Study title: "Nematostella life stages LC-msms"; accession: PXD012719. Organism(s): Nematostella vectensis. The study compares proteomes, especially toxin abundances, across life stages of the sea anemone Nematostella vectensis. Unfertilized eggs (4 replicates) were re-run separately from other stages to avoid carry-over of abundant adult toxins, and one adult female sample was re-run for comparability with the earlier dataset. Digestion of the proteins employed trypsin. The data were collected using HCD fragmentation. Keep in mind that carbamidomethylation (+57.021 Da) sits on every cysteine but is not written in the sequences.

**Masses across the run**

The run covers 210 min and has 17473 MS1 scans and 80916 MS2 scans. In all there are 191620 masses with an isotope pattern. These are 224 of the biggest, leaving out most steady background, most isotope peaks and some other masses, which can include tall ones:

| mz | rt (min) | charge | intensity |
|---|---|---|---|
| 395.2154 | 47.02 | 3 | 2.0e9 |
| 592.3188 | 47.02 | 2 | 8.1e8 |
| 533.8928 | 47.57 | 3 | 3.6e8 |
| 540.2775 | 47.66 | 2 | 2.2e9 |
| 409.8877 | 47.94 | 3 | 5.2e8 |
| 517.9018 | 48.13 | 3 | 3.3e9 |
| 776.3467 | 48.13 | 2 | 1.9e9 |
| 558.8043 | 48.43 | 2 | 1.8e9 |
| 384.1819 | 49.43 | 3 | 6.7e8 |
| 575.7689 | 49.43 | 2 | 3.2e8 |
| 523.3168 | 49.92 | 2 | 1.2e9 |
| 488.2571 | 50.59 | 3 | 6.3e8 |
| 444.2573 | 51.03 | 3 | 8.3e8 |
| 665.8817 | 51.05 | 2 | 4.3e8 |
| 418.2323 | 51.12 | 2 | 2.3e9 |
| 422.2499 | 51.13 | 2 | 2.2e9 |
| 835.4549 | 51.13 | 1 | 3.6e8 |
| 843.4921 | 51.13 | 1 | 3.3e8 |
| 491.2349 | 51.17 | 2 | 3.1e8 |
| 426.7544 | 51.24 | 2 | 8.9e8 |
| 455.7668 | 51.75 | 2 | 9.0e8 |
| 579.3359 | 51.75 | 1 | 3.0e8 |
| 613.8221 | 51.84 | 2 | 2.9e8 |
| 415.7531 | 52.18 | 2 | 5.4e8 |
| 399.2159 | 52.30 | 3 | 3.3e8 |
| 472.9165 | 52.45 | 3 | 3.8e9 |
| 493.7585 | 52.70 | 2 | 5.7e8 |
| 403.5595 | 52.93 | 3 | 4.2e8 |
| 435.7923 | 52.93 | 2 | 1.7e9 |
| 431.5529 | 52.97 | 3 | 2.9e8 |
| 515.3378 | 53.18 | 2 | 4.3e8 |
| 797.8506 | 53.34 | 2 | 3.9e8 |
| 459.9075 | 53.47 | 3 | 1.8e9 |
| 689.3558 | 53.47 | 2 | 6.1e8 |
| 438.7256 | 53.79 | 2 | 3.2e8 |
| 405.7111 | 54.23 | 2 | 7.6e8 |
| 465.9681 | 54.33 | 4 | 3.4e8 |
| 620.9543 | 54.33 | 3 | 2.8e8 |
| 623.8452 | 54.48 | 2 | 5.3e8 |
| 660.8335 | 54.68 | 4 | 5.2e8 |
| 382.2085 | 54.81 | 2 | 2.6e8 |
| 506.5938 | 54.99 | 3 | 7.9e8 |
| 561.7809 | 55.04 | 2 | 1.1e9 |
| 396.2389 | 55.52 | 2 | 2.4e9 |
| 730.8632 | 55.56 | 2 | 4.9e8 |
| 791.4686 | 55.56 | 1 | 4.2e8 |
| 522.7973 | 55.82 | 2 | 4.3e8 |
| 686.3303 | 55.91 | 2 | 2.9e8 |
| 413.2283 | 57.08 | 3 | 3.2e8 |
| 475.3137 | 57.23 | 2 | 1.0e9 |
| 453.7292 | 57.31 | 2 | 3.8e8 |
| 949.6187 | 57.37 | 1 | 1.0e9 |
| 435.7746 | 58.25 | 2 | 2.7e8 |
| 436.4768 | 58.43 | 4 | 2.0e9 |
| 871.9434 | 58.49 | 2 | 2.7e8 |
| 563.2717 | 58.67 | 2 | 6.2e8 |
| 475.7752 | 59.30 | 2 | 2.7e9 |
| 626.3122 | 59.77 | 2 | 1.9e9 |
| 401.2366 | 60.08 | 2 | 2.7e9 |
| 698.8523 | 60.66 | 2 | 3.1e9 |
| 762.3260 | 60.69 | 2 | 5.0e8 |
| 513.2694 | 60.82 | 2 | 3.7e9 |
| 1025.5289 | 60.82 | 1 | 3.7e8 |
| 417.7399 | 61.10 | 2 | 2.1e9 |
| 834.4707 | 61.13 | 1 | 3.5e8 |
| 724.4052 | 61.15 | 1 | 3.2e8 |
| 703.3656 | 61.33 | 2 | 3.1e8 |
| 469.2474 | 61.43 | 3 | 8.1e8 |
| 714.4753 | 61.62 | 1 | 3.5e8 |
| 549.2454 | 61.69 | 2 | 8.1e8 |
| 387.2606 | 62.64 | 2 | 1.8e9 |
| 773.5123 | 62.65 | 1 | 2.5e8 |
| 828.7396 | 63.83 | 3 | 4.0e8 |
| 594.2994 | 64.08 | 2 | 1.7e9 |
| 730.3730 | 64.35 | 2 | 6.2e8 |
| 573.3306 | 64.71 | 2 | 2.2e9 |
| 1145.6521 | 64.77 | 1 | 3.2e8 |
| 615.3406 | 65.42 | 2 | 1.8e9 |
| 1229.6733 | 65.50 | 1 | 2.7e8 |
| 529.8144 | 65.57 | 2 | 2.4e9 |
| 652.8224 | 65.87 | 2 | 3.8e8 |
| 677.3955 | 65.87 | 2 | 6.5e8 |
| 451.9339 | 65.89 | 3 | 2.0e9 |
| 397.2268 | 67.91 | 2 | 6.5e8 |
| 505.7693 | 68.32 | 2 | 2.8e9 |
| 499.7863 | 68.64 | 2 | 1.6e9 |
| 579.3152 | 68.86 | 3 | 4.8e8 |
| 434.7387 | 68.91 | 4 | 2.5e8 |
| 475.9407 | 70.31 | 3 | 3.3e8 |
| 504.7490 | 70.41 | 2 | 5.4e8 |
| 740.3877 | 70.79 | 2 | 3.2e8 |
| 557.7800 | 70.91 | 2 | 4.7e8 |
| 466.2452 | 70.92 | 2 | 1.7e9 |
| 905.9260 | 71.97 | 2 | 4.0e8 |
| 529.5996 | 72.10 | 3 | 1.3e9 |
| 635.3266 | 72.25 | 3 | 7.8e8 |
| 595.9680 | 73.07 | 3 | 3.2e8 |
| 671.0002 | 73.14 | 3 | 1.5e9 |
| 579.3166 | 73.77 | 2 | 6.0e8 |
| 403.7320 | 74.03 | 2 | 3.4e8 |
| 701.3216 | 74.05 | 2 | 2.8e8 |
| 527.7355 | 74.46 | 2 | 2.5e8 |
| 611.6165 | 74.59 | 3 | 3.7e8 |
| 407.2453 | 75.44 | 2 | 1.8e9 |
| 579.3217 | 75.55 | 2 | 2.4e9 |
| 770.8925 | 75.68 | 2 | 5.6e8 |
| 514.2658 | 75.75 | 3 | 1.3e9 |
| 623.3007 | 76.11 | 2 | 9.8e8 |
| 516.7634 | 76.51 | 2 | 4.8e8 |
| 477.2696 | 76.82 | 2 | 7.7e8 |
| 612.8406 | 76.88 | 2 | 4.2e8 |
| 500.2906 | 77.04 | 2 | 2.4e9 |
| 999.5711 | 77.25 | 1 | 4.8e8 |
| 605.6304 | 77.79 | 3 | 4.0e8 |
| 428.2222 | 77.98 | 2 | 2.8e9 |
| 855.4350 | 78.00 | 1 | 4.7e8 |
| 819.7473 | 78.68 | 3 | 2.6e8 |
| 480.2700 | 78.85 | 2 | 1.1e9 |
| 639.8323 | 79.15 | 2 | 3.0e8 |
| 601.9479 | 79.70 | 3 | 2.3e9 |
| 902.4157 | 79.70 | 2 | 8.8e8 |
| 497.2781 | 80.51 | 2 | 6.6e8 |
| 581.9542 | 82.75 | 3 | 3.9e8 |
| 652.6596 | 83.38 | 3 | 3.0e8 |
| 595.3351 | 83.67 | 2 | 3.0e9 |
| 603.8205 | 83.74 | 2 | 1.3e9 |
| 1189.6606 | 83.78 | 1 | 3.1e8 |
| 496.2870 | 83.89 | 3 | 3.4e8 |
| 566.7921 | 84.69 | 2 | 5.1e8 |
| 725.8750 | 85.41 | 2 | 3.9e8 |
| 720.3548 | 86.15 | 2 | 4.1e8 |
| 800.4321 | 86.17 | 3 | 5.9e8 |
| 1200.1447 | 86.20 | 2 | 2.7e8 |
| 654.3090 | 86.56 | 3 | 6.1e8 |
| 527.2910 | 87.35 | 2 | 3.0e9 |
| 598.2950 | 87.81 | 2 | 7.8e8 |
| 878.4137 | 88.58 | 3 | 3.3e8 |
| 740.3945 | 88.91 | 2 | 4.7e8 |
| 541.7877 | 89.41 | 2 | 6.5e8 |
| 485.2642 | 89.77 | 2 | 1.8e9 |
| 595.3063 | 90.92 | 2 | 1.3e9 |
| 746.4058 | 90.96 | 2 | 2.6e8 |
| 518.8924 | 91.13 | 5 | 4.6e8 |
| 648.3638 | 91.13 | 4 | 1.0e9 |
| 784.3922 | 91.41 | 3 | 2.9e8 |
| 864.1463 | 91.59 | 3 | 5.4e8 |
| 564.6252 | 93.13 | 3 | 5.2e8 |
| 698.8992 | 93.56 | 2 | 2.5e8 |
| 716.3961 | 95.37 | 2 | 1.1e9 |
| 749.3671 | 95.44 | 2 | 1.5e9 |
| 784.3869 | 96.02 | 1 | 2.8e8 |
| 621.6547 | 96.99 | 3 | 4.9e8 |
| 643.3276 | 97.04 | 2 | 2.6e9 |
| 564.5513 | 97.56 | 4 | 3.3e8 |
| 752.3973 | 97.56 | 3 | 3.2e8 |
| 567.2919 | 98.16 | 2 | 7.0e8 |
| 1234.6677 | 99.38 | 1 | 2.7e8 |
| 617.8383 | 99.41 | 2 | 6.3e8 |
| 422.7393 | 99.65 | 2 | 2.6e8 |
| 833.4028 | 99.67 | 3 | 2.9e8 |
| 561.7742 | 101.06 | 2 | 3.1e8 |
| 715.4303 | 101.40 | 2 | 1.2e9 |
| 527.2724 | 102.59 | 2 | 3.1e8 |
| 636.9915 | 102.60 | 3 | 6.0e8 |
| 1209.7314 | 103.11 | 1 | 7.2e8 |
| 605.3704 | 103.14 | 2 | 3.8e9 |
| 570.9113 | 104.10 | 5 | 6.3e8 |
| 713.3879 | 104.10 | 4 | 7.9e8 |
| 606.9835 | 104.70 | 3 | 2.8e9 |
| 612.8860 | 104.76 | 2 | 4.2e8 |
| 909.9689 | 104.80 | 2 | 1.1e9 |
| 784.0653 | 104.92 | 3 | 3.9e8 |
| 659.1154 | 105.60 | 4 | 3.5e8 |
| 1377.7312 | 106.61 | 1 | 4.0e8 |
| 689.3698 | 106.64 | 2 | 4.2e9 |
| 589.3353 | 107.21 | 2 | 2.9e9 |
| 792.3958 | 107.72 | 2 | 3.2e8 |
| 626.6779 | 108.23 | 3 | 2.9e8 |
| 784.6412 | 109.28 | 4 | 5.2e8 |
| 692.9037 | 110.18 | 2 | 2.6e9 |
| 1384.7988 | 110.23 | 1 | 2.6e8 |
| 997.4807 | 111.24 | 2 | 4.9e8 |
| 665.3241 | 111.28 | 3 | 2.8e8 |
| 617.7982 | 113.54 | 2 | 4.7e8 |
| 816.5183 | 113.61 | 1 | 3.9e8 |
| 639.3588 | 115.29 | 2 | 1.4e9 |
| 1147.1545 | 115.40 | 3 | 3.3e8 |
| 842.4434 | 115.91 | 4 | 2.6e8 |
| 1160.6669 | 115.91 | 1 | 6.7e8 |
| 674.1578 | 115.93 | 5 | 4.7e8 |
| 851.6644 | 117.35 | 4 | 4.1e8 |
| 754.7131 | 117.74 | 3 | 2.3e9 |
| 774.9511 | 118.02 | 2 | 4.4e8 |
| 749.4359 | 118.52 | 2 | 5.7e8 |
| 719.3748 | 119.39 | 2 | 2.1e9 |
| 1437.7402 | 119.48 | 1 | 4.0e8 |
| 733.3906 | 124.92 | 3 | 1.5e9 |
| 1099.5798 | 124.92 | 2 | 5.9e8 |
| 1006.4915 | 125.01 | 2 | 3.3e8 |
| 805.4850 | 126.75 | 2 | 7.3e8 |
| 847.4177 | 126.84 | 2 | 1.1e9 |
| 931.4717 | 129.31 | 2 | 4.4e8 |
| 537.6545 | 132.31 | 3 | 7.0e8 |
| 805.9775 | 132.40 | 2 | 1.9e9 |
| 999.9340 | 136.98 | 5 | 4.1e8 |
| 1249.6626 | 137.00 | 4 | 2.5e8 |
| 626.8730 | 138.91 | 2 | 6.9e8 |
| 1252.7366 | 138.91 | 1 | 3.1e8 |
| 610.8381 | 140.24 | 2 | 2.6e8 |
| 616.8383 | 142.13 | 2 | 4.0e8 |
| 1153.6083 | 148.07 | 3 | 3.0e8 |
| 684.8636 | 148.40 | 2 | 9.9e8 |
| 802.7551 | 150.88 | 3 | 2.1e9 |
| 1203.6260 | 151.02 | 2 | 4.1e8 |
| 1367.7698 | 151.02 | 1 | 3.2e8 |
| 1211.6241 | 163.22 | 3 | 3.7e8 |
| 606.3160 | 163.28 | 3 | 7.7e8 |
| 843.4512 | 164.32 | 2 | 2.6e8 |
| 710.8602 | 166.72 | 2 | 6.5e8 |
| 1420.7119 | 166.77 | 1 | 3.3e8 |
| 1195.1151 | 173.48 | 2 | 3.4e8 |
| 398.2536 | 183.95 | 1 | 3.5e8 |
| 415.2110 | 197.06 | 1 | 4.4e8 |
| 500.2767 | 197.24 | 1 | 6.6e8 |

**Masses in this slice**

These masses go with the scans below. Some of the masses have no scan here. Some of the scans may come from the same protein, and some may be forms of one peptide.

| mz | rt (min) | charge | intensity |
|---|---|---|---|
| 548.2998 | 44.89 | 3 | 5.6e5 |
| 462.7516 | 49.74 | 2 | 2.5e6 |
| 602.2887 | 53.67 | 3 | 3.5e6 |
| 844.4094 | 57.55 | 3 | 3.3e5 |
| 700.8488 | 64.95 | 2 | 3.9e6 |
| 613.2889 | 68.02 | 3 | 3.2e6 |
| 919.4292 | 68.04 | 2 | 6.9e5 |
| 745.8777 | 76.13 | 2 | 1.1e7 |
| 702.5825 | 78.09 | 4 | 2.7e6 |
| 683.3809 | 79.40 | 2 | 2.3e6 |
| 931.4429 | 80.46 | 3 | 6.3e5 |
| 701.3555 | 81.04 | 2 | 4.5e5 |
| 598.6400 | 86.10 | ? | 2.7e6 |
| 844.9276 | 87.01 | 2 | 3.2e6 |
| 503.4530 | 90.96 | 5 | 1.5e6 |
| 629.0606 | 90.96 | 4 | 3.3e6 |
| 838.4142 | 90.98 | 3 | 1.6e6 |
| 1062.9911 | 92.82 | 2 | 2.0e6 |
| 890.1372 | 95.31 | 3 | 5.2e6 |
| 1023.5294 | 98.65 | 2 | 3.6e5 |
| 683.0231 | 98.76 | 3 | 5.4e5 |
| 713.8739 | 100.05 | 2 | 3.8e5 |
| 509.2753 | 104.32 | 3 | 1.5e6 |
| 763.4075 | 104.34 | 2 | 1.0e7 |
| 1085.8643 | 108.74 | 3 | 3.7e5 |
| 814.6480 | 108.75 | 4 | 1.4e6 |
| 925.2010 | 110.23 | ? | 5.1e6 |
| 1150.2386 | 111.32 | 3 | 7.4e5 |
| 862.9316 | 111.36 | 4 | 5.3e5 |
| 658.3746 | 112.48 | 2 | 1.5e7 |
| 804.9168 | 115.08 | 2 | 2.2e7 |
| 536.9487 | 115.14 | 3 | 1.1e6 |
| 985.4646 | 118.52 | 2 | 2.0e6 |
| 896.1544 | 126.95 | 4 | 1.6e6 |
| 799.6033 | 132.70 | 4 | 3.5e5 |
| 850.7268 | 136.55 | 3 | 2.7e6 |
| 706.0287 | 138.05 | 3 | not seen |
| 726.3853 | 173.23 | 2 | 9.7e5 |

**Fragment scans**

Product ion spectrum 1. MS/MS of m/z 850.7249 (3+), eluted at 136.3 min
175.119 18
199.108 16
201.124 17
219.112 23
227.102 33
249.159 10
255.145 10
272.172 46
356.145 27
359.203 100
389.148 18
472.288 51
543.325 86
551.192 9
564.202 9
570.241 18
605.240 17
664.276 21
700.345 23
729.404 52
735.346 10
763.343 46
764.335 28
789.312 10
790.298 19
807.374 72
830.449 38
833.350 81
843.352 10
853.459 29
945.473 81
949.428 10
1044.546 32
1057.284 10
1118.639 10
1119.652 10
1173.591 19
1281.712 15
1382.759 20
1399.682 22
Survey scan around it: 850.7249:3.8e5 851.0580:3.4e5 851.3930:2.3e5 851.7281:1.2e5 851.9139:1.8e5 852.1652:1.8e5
Annotated peaks:
175.119: y1
272.172: y2
359.203: y3
472.288: y4
543.325: y5
729.404: y6
830.449: y7
945.473: y8
1044.546: y9
1173.591: y10
1399.682: y12
700.345: y12++
551.192: b5
664.276: b6
763.343: b7
949.428: b8
255.145: y2-NH3
735.346: a7
199.108: int PE-CO
201.124: int IS
219.112: int AF
227.102: int PE
356.145: int PEE
389.148: int CDL
570.241: int PEEVD
Likeliest peptide: GAFCDLVWSDPEEVDTWAISPR, probability 0.99

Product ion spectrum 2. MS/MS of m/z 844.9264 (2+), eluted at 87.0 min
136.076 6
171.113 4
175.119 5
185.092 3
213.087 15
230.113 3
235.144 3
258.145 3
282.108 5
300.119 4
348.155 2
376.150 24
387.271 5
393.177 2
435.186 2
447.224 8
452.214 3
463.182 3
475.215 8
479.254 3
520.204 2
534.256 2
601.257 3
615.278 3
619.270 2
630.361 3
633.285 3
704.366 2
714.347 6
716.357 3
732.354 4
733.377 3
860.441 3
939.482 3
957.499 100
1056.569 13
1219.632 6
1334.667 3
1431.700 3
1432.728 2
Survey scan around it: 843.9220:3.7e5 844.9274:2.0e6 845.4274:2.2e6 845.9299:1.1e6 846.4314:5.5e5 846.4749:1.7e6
Annotated peaks:
175.119: y1
387.271: y3
630.361: y5
860.441: y7
957.499: y8
479.254: y8++
1056.569: y9
1219.632: y10
1334.667: y11
1431.700: y12
716.357: y12++
171.113: b2
258.145: b3
633.285: b6
732.354: b7
939.482: y8-H2O
452.214: b5-H2O
615.278: b6-H2O
714.347: b7-H2O
704.366: a7
185.092: int SP
213.087: int PD
282.108: int SPD-H2O
300.119: int SPD
376.150: int PDY
463.182: int SPDY
475.215: int PDYV
136.076: Imm-Y
Likeliest peptide: LGSPDYVPTEQDVLR, probability 0.99

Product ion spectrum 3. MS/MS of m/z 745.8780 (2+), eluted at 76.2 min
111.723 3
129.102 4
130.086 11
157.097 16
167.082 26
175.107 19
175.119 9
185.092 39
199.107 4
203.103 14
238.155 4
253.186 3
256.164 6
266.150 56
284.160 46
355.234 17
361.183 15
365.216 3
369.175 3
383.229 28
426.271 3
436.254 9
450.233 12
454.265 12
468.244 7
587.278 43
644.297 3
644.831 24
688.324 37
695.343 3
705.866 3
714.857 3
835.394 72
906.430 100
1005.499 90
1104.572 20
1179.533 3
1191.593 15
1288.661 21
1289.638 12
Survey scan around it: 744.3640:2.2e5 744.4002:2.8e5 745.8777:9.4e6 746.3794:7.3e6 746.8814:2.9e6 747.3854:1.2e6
Annotated peaks:
175.119: y1
361.183: y3
587.278: y5
688.324: y6
835.394: y7
906.430: y8
1005.499: y9
1104.572: y10
1191.593: y11
1288.661: y12
644.831: y12++
695.343: y13++
203.103: b2
185.092: b2-H2O
369.175: b4-H2O
468.244: b5-H2O
175.107: a2
199.107: int TP
266.150: int PSV-H2O
284.160: int PSV
383.229: int PSVV
454.265: int PSVVA
Likeliest peptide: TTPSVVAFTPEGER, probability 0.99

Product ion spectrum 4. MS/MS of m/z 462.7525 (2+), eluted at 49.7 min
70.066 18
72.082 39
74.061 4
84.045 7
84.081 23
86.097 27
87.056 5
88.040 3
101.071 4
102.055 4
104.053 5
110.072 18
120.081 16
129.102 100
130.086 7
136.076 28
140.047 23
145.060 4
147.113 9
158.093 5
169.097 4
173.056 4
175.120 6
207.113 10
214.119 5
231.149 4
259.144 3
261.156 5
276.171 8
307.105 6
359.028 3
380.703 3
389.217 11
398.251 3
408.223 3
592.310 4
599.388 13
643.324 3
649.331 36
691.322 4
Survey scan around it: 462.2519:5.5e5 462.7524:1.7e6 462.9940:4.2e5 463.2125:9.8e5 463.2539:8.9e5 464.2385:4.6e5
Annotated peaks:
147.113: y1
261.156: y3
408.223: y4
592.310: y6
649.331: y7
389.217: y8++
276.171: b2
259.144: b5++
129.102: y1-H2O
130.086: y1-NH3
380.703: y8-NH3++
207.113: b4-NH3++
70.066: Imm-P
84.081: Imm-K-NH3
120.081: Imm-F
Likeliest peptide: FKGPSFGGK, probability 0.99

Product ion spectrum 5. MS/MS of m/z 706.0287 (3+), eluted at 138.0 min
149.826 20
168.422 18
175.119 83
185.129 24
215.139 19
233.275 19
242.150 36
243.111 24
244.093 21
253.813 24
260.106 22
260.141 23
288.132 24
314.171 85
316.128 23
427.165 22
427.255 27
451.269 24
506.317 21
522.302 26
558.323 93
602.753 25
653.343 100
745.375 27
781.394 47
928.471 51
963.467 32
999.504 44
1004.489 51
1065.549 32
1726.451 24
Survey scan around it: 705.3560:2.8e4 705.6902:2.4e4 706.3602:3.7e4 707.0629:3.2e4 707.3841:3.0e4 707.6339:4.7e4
Annotated peaks:
175.119: y1
451.269: y3
522.302: y4
653.343: y5
781.394: y6
928.471: y7
999.504: y8
1004.489: b9
185.129: int LA
242.150: int QL
260.106: int MQ
Likeliest peptide: KVSPDAFMQLAFQMAIYR, probability 0.99

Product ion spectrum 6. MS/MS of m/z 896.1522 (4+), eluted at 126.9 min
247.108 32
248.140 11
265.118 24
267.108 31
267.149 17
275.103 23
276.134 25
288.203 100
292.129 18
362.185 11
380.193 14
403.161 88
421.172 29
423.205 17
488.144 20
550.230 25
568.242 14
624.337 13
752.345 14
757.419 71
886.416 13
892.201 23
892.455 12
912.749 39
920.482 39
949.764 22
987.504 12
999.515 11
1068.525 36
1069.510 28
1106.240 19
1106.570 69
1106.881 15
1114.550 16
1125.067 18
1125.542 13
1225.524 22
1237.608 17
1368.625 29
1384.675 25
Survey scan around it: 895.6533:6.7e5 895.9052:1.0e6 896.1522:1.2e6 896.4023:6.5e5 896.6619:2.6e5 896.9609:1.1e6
Annotated peaks:
288.203: y2
757.419: y6
920.482: y7
1106.570: y8
1237.608: y9
1384.675: y10
1068.525: y18++
1125.067: y19++
1368.625: y23++
912.749: y23+++
421.172: b3
568.242: b4
275.103: b2-H2O
403.161: b3-H2O
550.230: b4-H2O
265.118: a2
248.140: int QF-CO
276.134: int QF
292.129: int YQ
423.205: int QFF
488.144: int PDCD
Likeliest peptide: EYQFFQPDCDLGGGAHCIVFMWYPEKDLR with an M+3 precursor, probability 0.45; alternatively EYQFFQ[Deamidated]PDCDLGGGAHCIVFMWYPEKDLR with an M+2 precursor, probability 0.45

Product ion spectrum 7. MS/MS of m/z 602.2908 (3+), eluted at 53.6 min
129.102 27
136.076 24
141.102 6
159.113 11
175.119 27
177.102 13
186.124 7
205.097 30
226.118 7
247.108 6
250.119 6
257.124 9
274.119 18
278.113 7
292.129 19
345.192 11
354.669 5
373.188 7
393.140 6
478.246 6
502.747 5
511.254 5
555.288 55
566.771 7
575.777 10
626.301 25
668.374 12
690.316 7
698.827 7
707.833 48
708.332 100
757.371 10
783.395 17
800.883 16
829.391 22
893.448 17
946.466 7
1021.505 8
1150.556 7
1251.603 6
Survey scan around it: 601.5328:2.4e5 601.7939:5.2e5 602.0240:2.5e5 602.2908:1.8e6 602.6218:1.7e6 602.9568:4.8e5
Annotated peaks:
175.119: y1
708.332: y6
354.669: y6++
893.448: y8
1021.505: y9
511.254: y9++
1150.556: y10
575.777: y10++
1251.603: y11
626.301: y11++
707.833: y12++
757.371: y13++
800.883: y14++
829.391: y15++
205.097: b2
292.129: b3
247.108: y4-NH3++
690.316: y6-H2O
502.747: y9-NH3++
566.771: y10-H2O++
698.827: y12-H2O++
274.119: b3-H2O
373.188: b4-H2O
177.102: a2
186.124: int GK
136.076: Imm-Y
Likeliest peptide: FGSVYTEQGKPTGYDR, probability 0.99

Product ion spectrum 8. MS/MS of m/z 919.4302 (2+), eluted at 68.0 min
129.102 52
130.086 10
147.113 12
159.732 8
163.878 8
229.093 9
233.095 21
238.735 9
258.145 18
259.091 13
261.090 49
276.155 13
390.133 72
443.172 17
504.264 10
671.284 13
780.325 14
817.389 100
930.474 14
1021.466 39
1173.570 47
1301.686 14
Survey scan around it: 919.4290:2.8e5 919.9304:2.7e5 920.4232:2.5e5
Annotated peaks:
147.113: y1
276.155: y2
504.264: y4
817.389: y7
930.474: y8
1173.570: y10
261.090: b2
390.133: b3
780.325: b6
1021.466: b8
129.102: y1-H2O
130.086: y1-NH3
258.145: y2-H2O
233.095: a2
259.091: int EE
671.284: int PSEEVE
Likeliest peptide: MEEFKDQLPSEEVEK, probability 0.99

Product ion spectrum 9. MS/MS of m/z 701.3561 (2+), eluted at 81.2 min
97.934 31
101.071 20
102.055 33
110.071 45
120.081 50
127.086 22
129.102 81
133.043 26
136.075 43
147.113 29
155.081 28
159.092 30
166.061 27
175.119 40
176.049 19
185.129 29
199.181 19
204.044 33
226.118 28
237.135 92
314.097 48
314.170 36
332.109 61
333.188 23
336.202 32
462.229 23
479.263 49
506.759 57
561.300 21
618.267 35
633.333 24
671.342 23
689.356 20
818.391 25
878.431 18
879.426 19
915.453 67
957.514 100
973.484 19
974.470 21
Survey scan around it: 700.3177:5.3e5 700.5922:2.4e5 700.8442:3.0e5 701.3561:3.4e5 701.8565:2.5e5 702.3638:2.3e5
Annotated peaks:
147.113: y1
633.333: y5
957.514: y9
479.263: y9++
332.109: b3
129.102: y1-H2O
314.097: b3-H2O
102.055: a1
226.118: int PGA
101.071: Imm-Q
Likeliest peptide: ESDLPGAVMQINK, probability 0.90

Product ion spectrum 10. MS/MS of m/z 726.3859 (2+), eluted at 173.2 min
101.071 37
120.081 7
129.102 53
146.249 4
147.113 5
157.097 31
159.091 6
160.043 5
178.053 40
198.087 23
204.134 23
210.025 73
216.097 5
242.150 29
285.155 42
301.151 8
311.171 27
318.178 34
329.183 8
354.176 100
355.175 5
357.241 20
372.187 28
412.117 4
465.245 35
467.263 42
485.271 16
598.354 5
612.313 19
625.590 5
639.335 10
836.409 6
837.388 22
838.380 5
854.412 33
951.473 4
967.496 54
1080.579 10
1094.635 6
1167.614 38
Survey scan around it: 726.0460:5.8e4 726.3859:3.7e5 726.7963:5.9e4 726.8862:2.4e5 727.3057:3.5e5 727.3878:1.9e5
Annotated peaks: -
Likeliest peptide: no peptide assigned

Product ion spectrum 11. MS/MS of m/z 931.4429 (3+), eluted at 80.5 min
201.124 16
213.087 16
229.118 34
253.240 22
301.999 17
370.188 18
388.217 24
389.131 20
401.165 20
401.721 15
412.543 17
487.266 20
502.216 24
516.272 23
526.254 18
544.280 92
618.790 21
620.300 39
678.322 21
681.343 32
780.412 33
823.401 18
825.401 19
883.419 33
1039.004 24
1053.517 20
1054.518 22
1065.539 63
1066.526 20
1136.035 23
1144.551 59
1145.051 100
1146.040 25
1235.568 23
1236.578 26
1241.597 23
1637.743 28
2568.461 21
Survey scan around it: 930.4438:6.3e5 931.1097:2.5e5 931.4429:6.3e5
Annotated peaks:
487.266: y4
544.280: y5
681.343: y6
780.412: y7
1235.568: y12
1144.551: y22++
401.165: b4
502.216: b5
1136.035: y22-NH3++
1145.051: y22++ isotope
1236.578: y12 isotope
Likeliest peptide: GDIDTPDVNVKGDIDGPDADVHGPGWK with an M+3 precursor, probability 0.85; alternatively something else, probability 0.15

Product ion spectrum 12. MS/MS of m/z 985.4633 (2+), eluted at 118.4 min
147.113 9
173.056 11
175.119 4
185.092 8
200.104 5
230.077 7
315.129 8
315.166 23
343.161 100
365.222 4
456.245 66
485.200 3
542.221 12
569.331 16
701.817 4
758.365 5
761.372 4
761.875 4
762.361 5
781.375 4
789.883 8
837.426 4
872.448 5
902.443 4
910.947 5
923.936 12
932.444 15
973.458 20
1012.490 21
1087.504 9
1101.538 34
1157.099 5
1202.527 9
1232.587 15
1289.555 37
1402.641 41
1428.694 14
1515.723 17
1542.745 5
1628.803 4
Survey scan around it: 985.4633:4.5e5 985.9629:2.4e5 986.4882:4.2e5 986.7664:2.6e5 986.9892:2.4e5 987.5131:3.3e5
Annotated peaks:
175.119: y1
762.361: y6
1101.538: y9
1232.587: y10
1428.694: y12
1542.745: y14
185.092: b2
485.200: b5
542.221: b6
Likeliest peptide: [Acetyl]-AAQDGGPVMPLELTDEER, probability 0.90

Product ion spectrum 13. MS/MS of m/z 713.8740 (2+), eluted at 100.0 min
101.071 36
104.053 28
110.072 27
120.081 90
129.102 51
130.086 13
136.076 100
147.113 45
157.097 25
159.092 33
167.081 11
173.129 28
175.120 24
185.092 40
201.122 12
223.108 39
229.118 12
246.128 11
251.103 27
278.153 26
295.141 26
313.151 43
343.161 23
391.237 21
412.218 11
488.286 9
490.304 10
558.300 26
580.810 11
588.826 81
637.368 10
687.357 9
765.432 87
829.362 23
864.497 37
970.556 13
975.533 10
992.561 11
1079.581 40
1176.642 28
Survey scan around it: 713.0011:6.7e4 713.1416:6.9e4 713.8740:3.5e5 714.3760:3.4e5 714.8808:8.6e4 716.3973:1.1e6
Annotated peaks:
147.113: y1
278.153: y2
391.237: y3
490.304: y4
637.368: y5
765.432: y7
864.497: y8
992.561: y9
1079.581: y10
1176.642: y11
588.826: y11++
251.103: b2
129.102: y1-H2O
130.086: y1-NH3
975.533: y9-NH3
223.108: a2
157.097: int VG
167.081: int SP-H2O
185.092: int SP
295.141: int PSQ-H2O
313.151: int PSQ
412.218: int PSQV
101.071: Imm-Q
104.053: Imm-M
120.081: Imm-F
136.076: Imm-Y
Likeliest peptide: YSPSQVGAFVLMK, probability 0.99

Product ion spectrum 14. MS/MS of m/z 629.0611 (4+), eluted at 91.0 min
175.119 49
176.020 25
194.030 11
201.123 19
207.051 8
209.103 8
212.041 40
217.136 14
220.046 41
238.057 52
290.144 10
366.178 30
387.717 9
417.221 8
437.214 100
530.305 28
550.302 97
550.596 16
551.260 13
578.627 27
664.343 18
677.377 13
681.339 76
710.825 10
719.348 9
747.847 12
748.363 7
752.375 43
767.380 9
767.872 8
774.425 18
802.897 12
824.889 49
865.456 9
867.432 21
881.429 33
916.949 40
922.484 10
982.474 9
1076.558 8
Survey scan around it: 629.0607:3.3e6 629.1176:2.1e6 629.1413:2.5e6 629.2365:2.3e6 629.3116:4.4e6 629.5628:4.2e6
Annotated peaks:
175.119: y1
290.144: y2
550.302: y4
681.339: y5
752.375: y6
865.456: y7
922.484: y8
1076.558: y10
366.178: b3
437.214: b4
551.260: b5
664.343: b6
719.348: b12++
747.847: b13++
824.889: b15++
881.429: b16++
916.949: b17++
982.474: b18++
774.425: b7-H2O
387.717: b7-H2O++
710.825: b12-NH3++
201.123: a2
209.103: int HA
Likeliest peptide: DLHANIKEEYHSGPGLAMLFDR, probability 0.75; alternatively something else, probability 0.25

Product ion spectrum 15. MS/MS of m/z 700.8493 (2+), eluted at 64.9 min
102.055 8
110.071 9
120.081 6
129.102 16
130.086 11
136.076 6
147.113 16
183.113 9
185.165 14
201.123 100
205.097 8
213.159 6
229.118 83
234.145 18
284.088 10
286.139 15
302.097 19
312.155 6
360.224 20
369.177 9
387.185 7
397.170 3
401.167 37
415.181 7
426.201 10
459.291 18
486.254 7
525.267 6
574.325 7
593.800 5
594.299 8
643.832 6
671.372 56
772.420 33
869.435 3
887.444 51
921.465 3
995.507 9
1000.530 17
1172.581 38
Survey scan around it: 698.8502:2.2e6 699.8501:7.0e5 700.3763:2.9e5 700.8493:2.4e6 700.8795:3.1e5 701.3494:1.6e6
Annotated peaks:
147.113: y1
360.224: y3
1000.530: y9
1172.581: y11
229.118: b2
286.139: b3
401.167: b4
129.102: y1-H2O
130.086: y1-NH3
201.123: a2
284.088: int EGD-H2O
302.097: int EGD
102.055: Imm-E
Likeliest peptide: VEGDVDTPDINVK, probability 0.90

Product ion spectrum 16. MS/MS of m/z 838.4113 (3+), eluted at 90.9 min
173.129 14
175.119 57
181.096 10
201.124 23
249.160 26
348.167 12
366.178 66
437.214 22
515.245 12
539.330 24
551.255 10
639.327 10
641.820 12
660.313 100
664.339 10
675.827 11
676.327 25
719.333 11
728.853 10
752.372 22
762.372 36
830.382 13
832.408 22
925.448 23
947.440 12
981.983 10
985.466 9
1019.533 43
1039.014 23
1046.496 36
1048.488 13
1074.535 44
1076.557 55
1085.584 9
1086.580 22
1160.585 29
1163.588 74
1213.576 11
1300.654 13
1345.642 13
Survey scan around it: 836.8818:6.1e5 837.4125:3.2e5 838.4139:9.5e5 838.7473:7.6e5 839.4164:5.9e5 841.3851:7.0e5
Annotated peaks:
175.119: y1
752.372: y6
1019.533: y9
1076.557: y10
1163.588: y11
1300.654: y12
925.448: y16++
981.983: y17++
1074.535: y19++
762.372: y20+++
366.178: b3
437.214: b4
551.255: b5
664.339: b6
1213.576: b10
675.827: b11++
719.333: b12++
1039.014: b19++
641.820: y12-H2O++
348.167: b3-H2O
201.124: a2
832.408: parent-H2O+++
Likeliest peptide: DLHANIKEEYHSGPGLAMLFDR, probability 0.75; alternatively something else, probability 0.25

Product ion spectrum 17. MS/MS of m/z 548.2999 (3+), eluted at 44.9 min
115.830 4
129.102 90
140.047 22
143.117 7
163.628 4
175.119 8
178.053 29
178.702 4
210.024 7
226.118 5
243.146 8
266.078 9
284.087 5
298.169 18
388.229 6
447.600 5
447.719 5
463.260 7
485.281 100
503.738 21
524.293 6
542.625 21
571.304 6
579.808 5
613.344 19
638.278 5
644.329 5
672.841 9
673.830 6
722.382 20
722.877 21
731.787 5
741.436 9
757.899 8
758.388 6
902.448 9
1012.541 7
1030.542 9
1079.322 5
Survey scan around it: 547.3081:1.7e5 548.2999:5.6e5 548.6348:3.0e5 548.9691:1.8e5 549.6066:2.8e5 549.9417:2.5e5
Annotated peaks: -
Likeliest peptide: none found

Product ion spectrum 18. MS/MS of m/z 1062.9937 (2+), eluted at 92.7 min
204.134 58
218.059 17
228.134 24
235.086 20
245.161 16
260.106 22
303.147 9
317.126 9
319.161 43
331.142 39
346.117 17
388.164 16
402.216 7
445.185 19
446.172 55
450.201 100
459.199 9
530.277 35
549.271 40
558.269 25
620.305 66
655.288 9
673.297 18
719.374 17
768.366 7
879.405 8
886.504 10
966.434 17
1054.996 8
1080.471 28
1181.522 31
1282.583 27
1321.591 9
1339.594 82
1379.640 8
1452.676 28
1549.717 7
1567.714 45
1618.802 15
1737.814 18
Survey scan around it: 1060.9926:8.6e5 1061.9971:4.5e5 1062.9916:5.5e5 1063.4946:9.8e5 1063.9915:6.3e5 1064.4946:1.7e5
Annotated peaks:
204.134: y2
319.161: y3
450.201: y4
549.271: y5
620.305: y6
719.374: y7
879.405: y8
966.434: y9
1080.471: y10
1181.522: y11
1282.583: y12
1339.594: y13
1452.676: y14
1567.714: y15
1737.814: y17
228.134: b3
388.164: b4
445.185: b5
558.269: b6
673.297: b7
1321.591: y13-H2O
655.288: b7-H2O
768.366: b8-H2O
530.277: a6
218.059: int CG
260.106: int VC
317.126: int VCG
331.142: int AVC
446.172: int CGID
Likeliest peptide: GAVCGIDLGTTNSCVAVMDGK, probability 0.99

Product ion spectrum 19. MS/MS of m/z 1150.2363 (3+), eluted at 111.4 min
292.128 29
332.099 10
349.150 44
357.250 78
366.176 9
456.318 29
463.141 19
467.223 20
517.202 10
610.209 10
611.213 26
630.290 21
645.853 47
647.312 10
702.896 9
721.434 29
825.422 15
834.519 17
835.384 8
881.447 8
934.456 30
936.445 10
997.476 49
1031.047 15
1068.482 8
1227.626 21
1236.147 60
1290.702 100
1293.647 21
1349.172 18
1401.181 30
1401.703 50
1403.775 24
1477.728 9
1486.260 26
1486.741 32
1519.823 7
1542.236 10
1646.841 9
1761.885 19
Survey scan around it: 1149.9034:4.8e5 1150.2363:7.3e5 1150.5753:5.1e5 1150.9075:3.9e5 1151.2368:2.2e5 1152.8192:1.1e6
Annotated peaks:
357.250: y3
456.318: y4
721.434: y6
834.519: y7
1290.702: y11
645.853: y11++
1403.775: y12
1646.841: y14
1761.885: y15
881.447: y15++
1236.147: y22++
1293.647: y23++
1401.181: y25++
1486.260: y27++
349.150: b3
647.312: b6
1227.626: y22-NH3++
1349.172: y24-NH3++
1477.728: y27-NH3++
517.202: b5-NH3
630.290: b6-NH3
292.128: int QY
Likeliest peptide: GQYQGLSQDPNSLANLDQDLPNNMIHQVPIK with an M+1 precursor, probability 0.85; alternatively GQYQGLSQ[Deamidated]DPNSLANLDQDLPNNMIHQVPIK, probability 0.05

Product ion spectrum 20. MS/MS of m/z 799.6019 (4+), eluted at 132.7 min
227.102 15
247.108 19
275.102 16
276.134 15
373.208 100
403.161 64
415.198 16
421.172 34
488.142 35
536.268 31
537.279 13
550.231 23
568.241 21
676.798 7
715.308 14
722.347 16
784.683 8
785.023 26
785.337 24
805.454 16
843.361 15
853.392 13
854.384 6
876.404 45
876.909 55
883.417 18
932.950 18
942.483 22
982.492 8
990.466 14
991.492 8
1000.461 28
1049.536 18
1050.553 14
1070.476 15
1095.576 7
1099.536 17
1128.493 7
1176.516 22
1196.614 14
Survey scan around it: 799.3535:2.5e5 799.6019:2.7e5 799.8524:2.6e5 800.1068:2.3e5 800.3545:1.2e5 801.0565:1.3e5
Annotated peaks:
373.208: y3
536.268: y4
722.347: y5
853.392: y6
1000.461: y7
1099.536: y8
876.404: y15++
932.950: y16++
990.466: y17++
1070.476: y18++
1176.516: y20++
784.683: y20+++
421.172: b3
568.241: b4
715.308: b5
843.361: b6
275.102: b2-H2O
403.161: b3-H2O
550.231: b4-H2O
227.102: int PE
276.134: int QF
488.142: int PDCD
785.023: y20+++ isotope
876.909: y15++ isotope
Likeliest peptide: EYQFFQPDCDLGGGAHCIVFMWYPEK with an M+1 precursor, probability 0.99

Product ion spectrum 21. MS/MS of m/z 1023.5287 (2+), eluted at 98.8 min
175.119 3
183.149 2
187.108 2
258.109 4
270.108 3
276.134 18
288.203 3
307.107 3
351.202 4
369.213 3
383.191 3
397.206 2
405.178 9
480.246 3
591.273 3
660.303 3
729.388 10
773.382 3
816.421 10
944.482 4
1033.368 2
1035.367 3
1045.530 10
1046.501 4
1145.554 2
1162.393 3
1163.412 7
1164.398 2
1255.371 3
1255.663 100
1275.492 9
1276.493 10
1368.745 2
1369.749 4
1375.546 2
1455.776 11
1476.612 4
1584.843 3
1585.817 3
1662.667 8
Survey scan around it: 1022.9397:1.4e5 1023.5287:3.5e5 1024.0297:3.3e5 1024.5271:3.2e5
Annotated peaks:
175.119: y1
288.203: y2
729.388: y6
816.421: y7
944.482: y8
1045.530: y9
1255.663: y11
1368.745: y12
1455.776: y13
1584.843: y14
187.108: b2
591.273: b5
660.303: b6-H2O
773.382: b7-H2O
258.109: int QE
276.134: int FQ
405.178: int FQE
1369.749: y12 isotope
Likeliest peptide: SVFQESLPLTQSPSQELR, probability 0.99

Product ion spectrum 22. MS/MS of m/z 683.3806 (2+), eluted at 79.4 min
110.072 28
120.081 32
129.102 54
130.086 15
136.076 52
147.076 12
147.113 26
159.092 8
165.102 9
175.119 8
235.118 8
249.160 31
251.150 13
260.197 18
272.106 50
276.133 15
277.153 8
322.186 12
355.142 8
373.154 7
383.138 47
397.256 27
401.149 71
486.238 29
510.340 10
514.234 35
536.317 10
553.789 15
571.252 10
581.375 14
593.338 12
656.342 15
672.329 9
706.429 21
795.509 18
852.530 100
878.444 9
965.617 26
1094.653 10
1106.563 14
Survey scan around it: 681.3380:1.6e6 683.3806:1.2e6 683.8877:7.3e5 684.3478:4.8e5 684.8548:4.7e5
Annotated peaks: -
Likeliest peptide: no peptide assigned

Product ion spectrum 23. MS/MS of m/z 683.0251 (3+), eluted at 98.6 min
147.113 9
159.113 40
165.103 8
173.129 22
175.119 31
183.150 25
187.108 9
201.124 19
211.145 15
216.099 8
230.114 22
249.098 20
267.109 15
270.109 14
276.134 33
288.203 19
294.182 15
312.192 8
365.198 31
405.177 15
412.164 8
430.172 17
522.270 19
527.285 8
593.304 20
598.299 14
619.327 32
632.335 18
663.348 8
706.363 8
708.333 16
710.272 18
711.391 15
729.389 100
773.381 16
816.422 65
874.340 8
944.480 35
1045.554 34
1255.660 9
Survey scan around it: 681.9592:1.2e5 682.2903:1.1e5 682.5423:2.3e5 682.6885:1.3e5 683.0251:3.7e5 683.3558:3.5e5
Annotated peaks:
175.119: y1
288.203: y2
632.335: y5
729.389: y6
365.198: y6++
816.422: y7
944.480: y8
1255.660: y11
187.108: b2
619.327: y11-H2O++
773.381: b7-H2O
159.113: a2
173.129: int SL-CO
183.150: int LP-CO
201.124: int SL
211.145: int LP
216.099: int QS
230.114: int TQ
276.134: int FQ
294.182: int PLT-H2O
312.192: int PLT
405.177: int FQE
527.285: int PLTQS
Likeliest peptide: SVFQESLPLTQSPSQELR with an M+1 precursor, probability 0.90

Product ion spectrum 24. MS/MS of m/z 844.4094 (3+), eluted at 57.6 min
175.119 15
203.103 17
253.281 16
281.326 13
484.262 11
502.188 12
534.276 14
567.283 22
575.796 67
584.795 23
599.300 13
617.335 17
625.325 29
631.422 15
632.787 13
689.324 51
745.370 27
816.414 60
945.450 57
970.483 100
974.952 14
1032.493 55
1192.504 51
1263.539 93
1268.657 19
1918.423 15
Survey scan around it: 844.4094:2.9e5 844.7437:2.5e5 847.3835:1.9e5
Annotated peaks:
175.119: y1
484.262: y4
745.370: y6
816.414: y7
945.450: y8
1032.493: y9
1192.504: y10
1263.539: y11
970.483: b9
534.276: b10++
584.795: b11++
575.796: b11-H2O++
625.325: b12-H2O++
203.103: a2
Likeliest peptide: TETIRPASNPTVACSEAFNTAHR with an M+1 precursor, probability 0.98

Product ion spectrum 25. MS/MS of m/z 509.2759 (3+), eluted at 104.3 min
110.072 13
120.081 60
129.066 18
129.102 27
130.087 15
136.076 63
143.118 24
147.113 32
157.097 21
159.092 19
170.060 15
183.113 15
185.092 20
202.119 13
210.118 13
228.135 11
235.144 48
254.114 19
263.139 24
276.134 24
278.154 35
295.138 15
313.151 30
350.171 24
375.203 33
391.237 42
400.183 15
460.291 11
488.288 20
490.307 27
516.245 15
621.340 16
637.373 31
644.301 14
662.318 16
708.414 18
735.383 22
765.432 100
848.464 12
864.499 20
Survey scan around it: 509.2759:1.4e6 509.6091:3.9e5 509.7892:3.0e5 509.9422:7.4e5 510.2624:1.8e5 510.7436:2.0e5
Compared with scan 13, the neutral mass is about 99.07 Da heavier. Shared peaks include that scan's y1, y2, y3, y4, y5, y7 and y8. Moved by the same mass: that scan's b2 to 350.171 (b3 here).
Annotated peaks:
147.113: y1
278.154: y2
391.237: y3
490.307: y4
637.373: y5
708.414: y6
765.432: y7
864.499: y8
263.139: b2
350.171: b3
662.318: b6
129.102: y1-H2O
130.087: y1-NH3
516.245: b5-H2O
644.301: b6-H2O
235.144: a2
129.066: int GA
157.097: int VG
185.092: int SP
228.135: int QV
276.134: int GAF
295.138: int PSQ-H2O
313.151: int PSQ
375.203: int VGAF
400.183: int SPSQ
120.081: Imm-F
136.076: Imm-Y
Likeliest peptide: VYSPSQVGAFVLMK, probability 0.99

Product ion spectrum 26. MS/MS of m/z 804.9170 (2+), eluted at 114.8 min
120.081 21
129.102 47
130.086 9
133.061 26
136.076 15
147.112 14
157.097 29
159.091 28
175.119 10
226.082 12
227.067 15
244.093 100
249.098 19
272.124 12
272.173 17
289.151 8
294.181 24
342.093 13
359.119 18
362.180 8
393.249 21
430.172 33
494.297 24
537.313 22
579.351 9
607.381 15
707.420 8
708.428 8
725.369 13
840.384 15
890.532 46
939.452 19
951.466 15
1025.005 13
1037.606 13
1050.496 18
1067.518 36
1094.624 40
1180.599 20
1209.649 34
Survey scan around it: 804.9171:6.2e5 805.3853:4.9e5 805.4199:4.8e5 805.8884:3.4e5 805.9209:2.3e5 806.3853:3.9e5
Annotated peaks:
147.112: y1
294.181: y2
393.249: y3
494.297: y4
607.381: y5
890.532: y8
1037.606: y9
1094.624: y10
1209.649: y11
157.097: b2
272.124: b3
130.086: y1-NH3
129.102: a2
244.093: int DQ
359.119: int DQD
120.081: Imm-F
Likeliest peptide: GVDQDGFSPVLTVFK, probability 0.99

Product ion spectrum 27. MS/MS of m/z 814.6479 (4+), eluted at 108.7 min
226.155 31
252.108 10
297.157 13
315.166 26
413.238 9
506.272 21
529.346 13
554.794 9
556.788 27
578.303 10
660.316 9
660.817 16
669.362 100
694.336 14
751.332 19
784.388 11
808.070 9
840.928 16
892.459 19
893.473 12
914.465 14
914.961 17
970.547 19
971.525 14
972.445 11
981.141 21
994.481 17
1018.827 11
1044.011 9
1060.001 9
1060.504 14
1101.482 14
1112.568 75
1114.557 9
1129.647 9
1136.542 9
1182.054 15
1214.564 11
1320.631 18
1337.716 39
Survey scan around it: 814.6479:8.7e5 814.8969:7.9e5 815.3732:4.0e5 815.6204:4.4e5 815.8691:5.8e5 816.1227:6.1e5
Annotated peaks:
529.346: y4
1112.568: y9
556.788: y9++
1337.716: y11
669.362: y11++
784.388: y13++
840.928: y14++
914.465: y15++
994.481: y16++
1060.001: y17++
1182.054: y19++
315.166: b3
892.459: b8
297.157: b3-H2O
226.155: int PK
252.108: int NH
914.961: y15++ isotope
1060.504: y17++ isotope
Likeliest peptide: NSIVLNHNPFMCFIDDPKPEQNDQLIR with an M+1 precursor, probability 0.85; alternatively something else, probability 0.15

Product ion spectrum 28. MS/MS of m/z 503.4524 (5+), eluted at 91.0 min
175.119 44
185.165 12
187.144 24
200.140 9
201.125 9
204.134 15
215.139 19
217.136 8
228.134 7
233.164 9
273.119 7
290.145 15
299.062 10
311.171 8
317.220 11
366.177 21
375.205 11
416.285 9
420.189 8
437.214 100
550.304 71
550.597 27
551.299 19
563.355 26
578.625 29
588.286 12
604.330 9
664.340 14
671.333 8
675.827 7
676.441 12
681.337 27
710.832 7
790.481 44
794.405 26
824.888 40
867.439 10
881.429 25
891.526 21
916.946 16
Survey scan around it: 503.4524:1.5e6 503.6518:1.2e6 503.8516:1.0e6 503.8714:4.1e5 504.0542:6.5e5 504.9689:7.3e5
Annotated peaks:
175.119: y1
290.145: y2
550.304: y4
681.337: y5
366.177: b3
437.214: b4
664.340: b6
675.827: b11++
824.888: b15++
881.429: b16++
916.946: b17++
273.119: y2-NH3
420.189: y3-NH3
710.832: b12-NH3++
201.125: a2
200.140: int NI-CO
228.134: int NI
Likeliest peptide: DLHANIKEEYHSGPGLAMLFDR, probability 0.40; alternatively something else, probability 0.60

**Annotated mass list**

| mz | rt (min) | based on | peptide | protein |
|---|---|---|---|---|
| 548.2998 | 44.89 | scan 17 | unlabelled | - |
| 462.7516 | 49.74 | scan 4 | FKGPSFGGK | Neuroblast differentiation-associated protein AHNAK-like (A7SRT1) |
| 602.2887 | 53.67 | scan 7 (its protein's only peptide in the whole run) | FGSVYTEQGKPTGYDR | Dolichyl-diphosphooligosaccharide--protein glycosyltransferase subunit STT3A (A7RQD2) (rests on one peptide) |
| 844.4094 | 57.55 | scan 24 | TETIRPASNPTVACSEAFNTAHR with an M+1 precursor | Choline/carnitine acyltransferase domain-containing protein (A7S6T0) |
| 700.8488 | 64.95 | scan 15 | VEGDVDTPDINVK | Neuroblast differentiation-associated protein AHNAK-like (A7SRT1) |
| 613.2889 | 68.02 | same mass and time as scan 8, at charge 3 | MEEFKDQLPSEEVEK | Stress-70 protein, mitochondrial (A7RLN7) |
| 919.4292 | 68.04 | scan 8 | MEEFKDQLPSEEVEK | Stress-70 protein, mitochondrial (A7RLN7) |
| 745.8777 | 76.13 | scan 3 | TTPSVVAFTPEGER | Stress-70 protein, mitochondrial (A7RLN7) |
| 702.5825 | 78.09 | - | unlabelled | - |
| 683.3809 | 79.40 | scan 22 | unlabelled | - |
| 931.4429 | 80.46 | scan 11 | GDIDTPDVNVKGDIDGPDADVHGPGWK with an M+3 precursor | Neuroblast differentiation-associated protein AHNAK-like (A7SRT1) |
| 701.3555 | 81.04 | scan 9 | ESDLPGAVMQINK | cdc5l |
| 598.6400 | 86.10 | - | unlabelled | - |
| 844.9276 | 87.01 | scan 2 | LGSPDYVPTEQDVLR | Uncharacterized protein (A7RG04) |
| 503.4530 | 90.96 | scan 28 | DLHANIKEEYHSGPGLAMLFDR (only a guess) | - |
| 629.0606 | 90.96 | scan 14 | DLHANIKEEYHSGPGLAMLFDR (uncertain) | - |
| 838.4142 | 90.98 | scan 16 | DLHANIKEEYHSGPGLAMLFDR (uncertain) | - |
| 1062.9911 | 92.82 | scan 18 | GAVCGIDLGTTNSCVAVMDGK | Stress-70 protein, mitochondrial (A7RLN7) |
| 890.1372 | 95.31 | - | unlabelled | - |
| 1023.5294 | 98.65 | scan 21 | SVFQESLPLTQSPSQELR | OCIA domain-containing protein (A7RN54) |
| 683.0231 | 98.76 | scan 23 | SVFQESLPLTQSPSQELR with an M+1 precursor | OCIA domain-containing protein (A7RN54) |
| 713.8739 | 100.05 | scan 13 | YSPSQVGAFVLMK | Stress-70 protein, mitochondrial (A7RLN7) |
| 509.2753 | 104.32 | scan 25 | VYSPSQVGAFVLMK | Stress-70 protein, mitochondrial (A7RLN7) |
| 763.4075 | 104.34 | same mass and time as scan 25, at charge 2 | VYSPSQVGAFVLMK | Stress-70 protein, mitochondrial (A7RLN7) |
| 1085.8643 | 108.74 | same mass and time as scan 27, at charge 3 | NSIVLNHNPFMCFIDDPKPEQNDQLIR with an M+1 precursor | Choline/carnitine acyltransferase domain-containing protein (A7S6T0) |
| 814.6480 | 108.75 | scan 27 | NSIVLNHNPFMCFIDDPKPEQNDQLIR with an M+1 precursor | Choline/carnitine acyltransferase domain-containing protein (A7S6T0) |
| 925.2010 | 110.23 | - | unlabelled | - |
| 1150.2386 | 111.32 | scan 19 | GQYQGLSQDPNSLANLDQDLPNNMIHQVPIK with an M+1 precursor | Glucosyltransferase 24 catalytic domain-containing protein (A7SWY1) |
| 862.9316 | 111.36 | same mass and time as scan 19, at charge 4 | GQYQGLSQDPNSLANLDQDLPNNMIHQVPIK with an M+1 precursor | Glucosyltransferase 24 catalytic domain-containing protein (A7SWY1) |
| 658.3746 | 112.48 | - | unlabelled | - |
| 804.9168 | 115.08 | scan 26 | GVDQDGFSPVLTVFK | TCTP domain-containing protein (A7SUA9) |
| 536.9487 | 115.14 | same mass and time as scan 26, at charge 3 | GVDQDGFSPVLTVFK | TCTP domain-containing protein (A7SUA9) |
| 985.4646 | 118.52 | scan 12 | [Acetyl]-AAQDGGPVMPLELTDEER | OCIA domain-containing protein (A7RN54) |
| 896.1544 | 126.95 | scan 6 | EYQFFQPDCDLGGGAHCIVFMWYPEKDLR with an M+3 precursor (uncertain) | TCTP domain-containing protein (A7SUA9) |
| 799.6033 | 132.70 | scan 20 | EYQFFQPDCDLGGGAHCIVFMWYPEK with an M+1 precursor | TCTP domain-containing protein (A7SUA9) |
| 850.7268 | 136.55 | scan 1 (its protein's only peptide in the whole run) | GAFCDLVWSDPEEVDTWAISPR | protein-serine/threonine phosphatase (A7T4G2) (rests on one peptide) |
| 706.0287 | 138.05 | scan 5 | KVSPDAFMQLAFQMAIYR | Choline/carnitine acyltransferase domain-containing protein (A7S6T0) |
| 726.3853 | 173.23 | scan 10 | unlabelled | - |

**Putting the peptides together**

- Scans 3, 8, 13, 18 and 25: 5 peptides of Stress-70 protein, mitochondrial (NEMVEDRAFT_v1g86017, A7RLN7). These scans cover residues 12-32, 45-58, 119-132 and 555-569 of its 643 residues.
- Scans 4, 11 and 15: 3 peptides of Neuroblast differentiation-associated protein AHNAK-like (NEMVEDRAFT_v1g192832, A7SRT1). These scans cover residues 43-69, 146-154 and 172-184 of its 817 residues.
- Scans 5, 24 and 27: 3 peptides of Choline/carnitine acyltransferase domain-containing protein (NEMVEDRAFT_v1g167183, A7S6T0). These scans cover residues 137-163, 472-489 and 511-533 of its 669 residues.
- Scans 6, 20 and 26: 3 peptides of TCTP domain-containing protein (NEMVEDRAFT_v1g132059, A7SUA9). These scans cover residues 94-137 of its 153 residues.
- Scans 12, 21 and 23: 2 peptides of OCIA domain-containing protein (NEMVEDRAFT_v1g199578, A7RN54). These scans cover residues 2-19 and 130-147 of its 260 residues.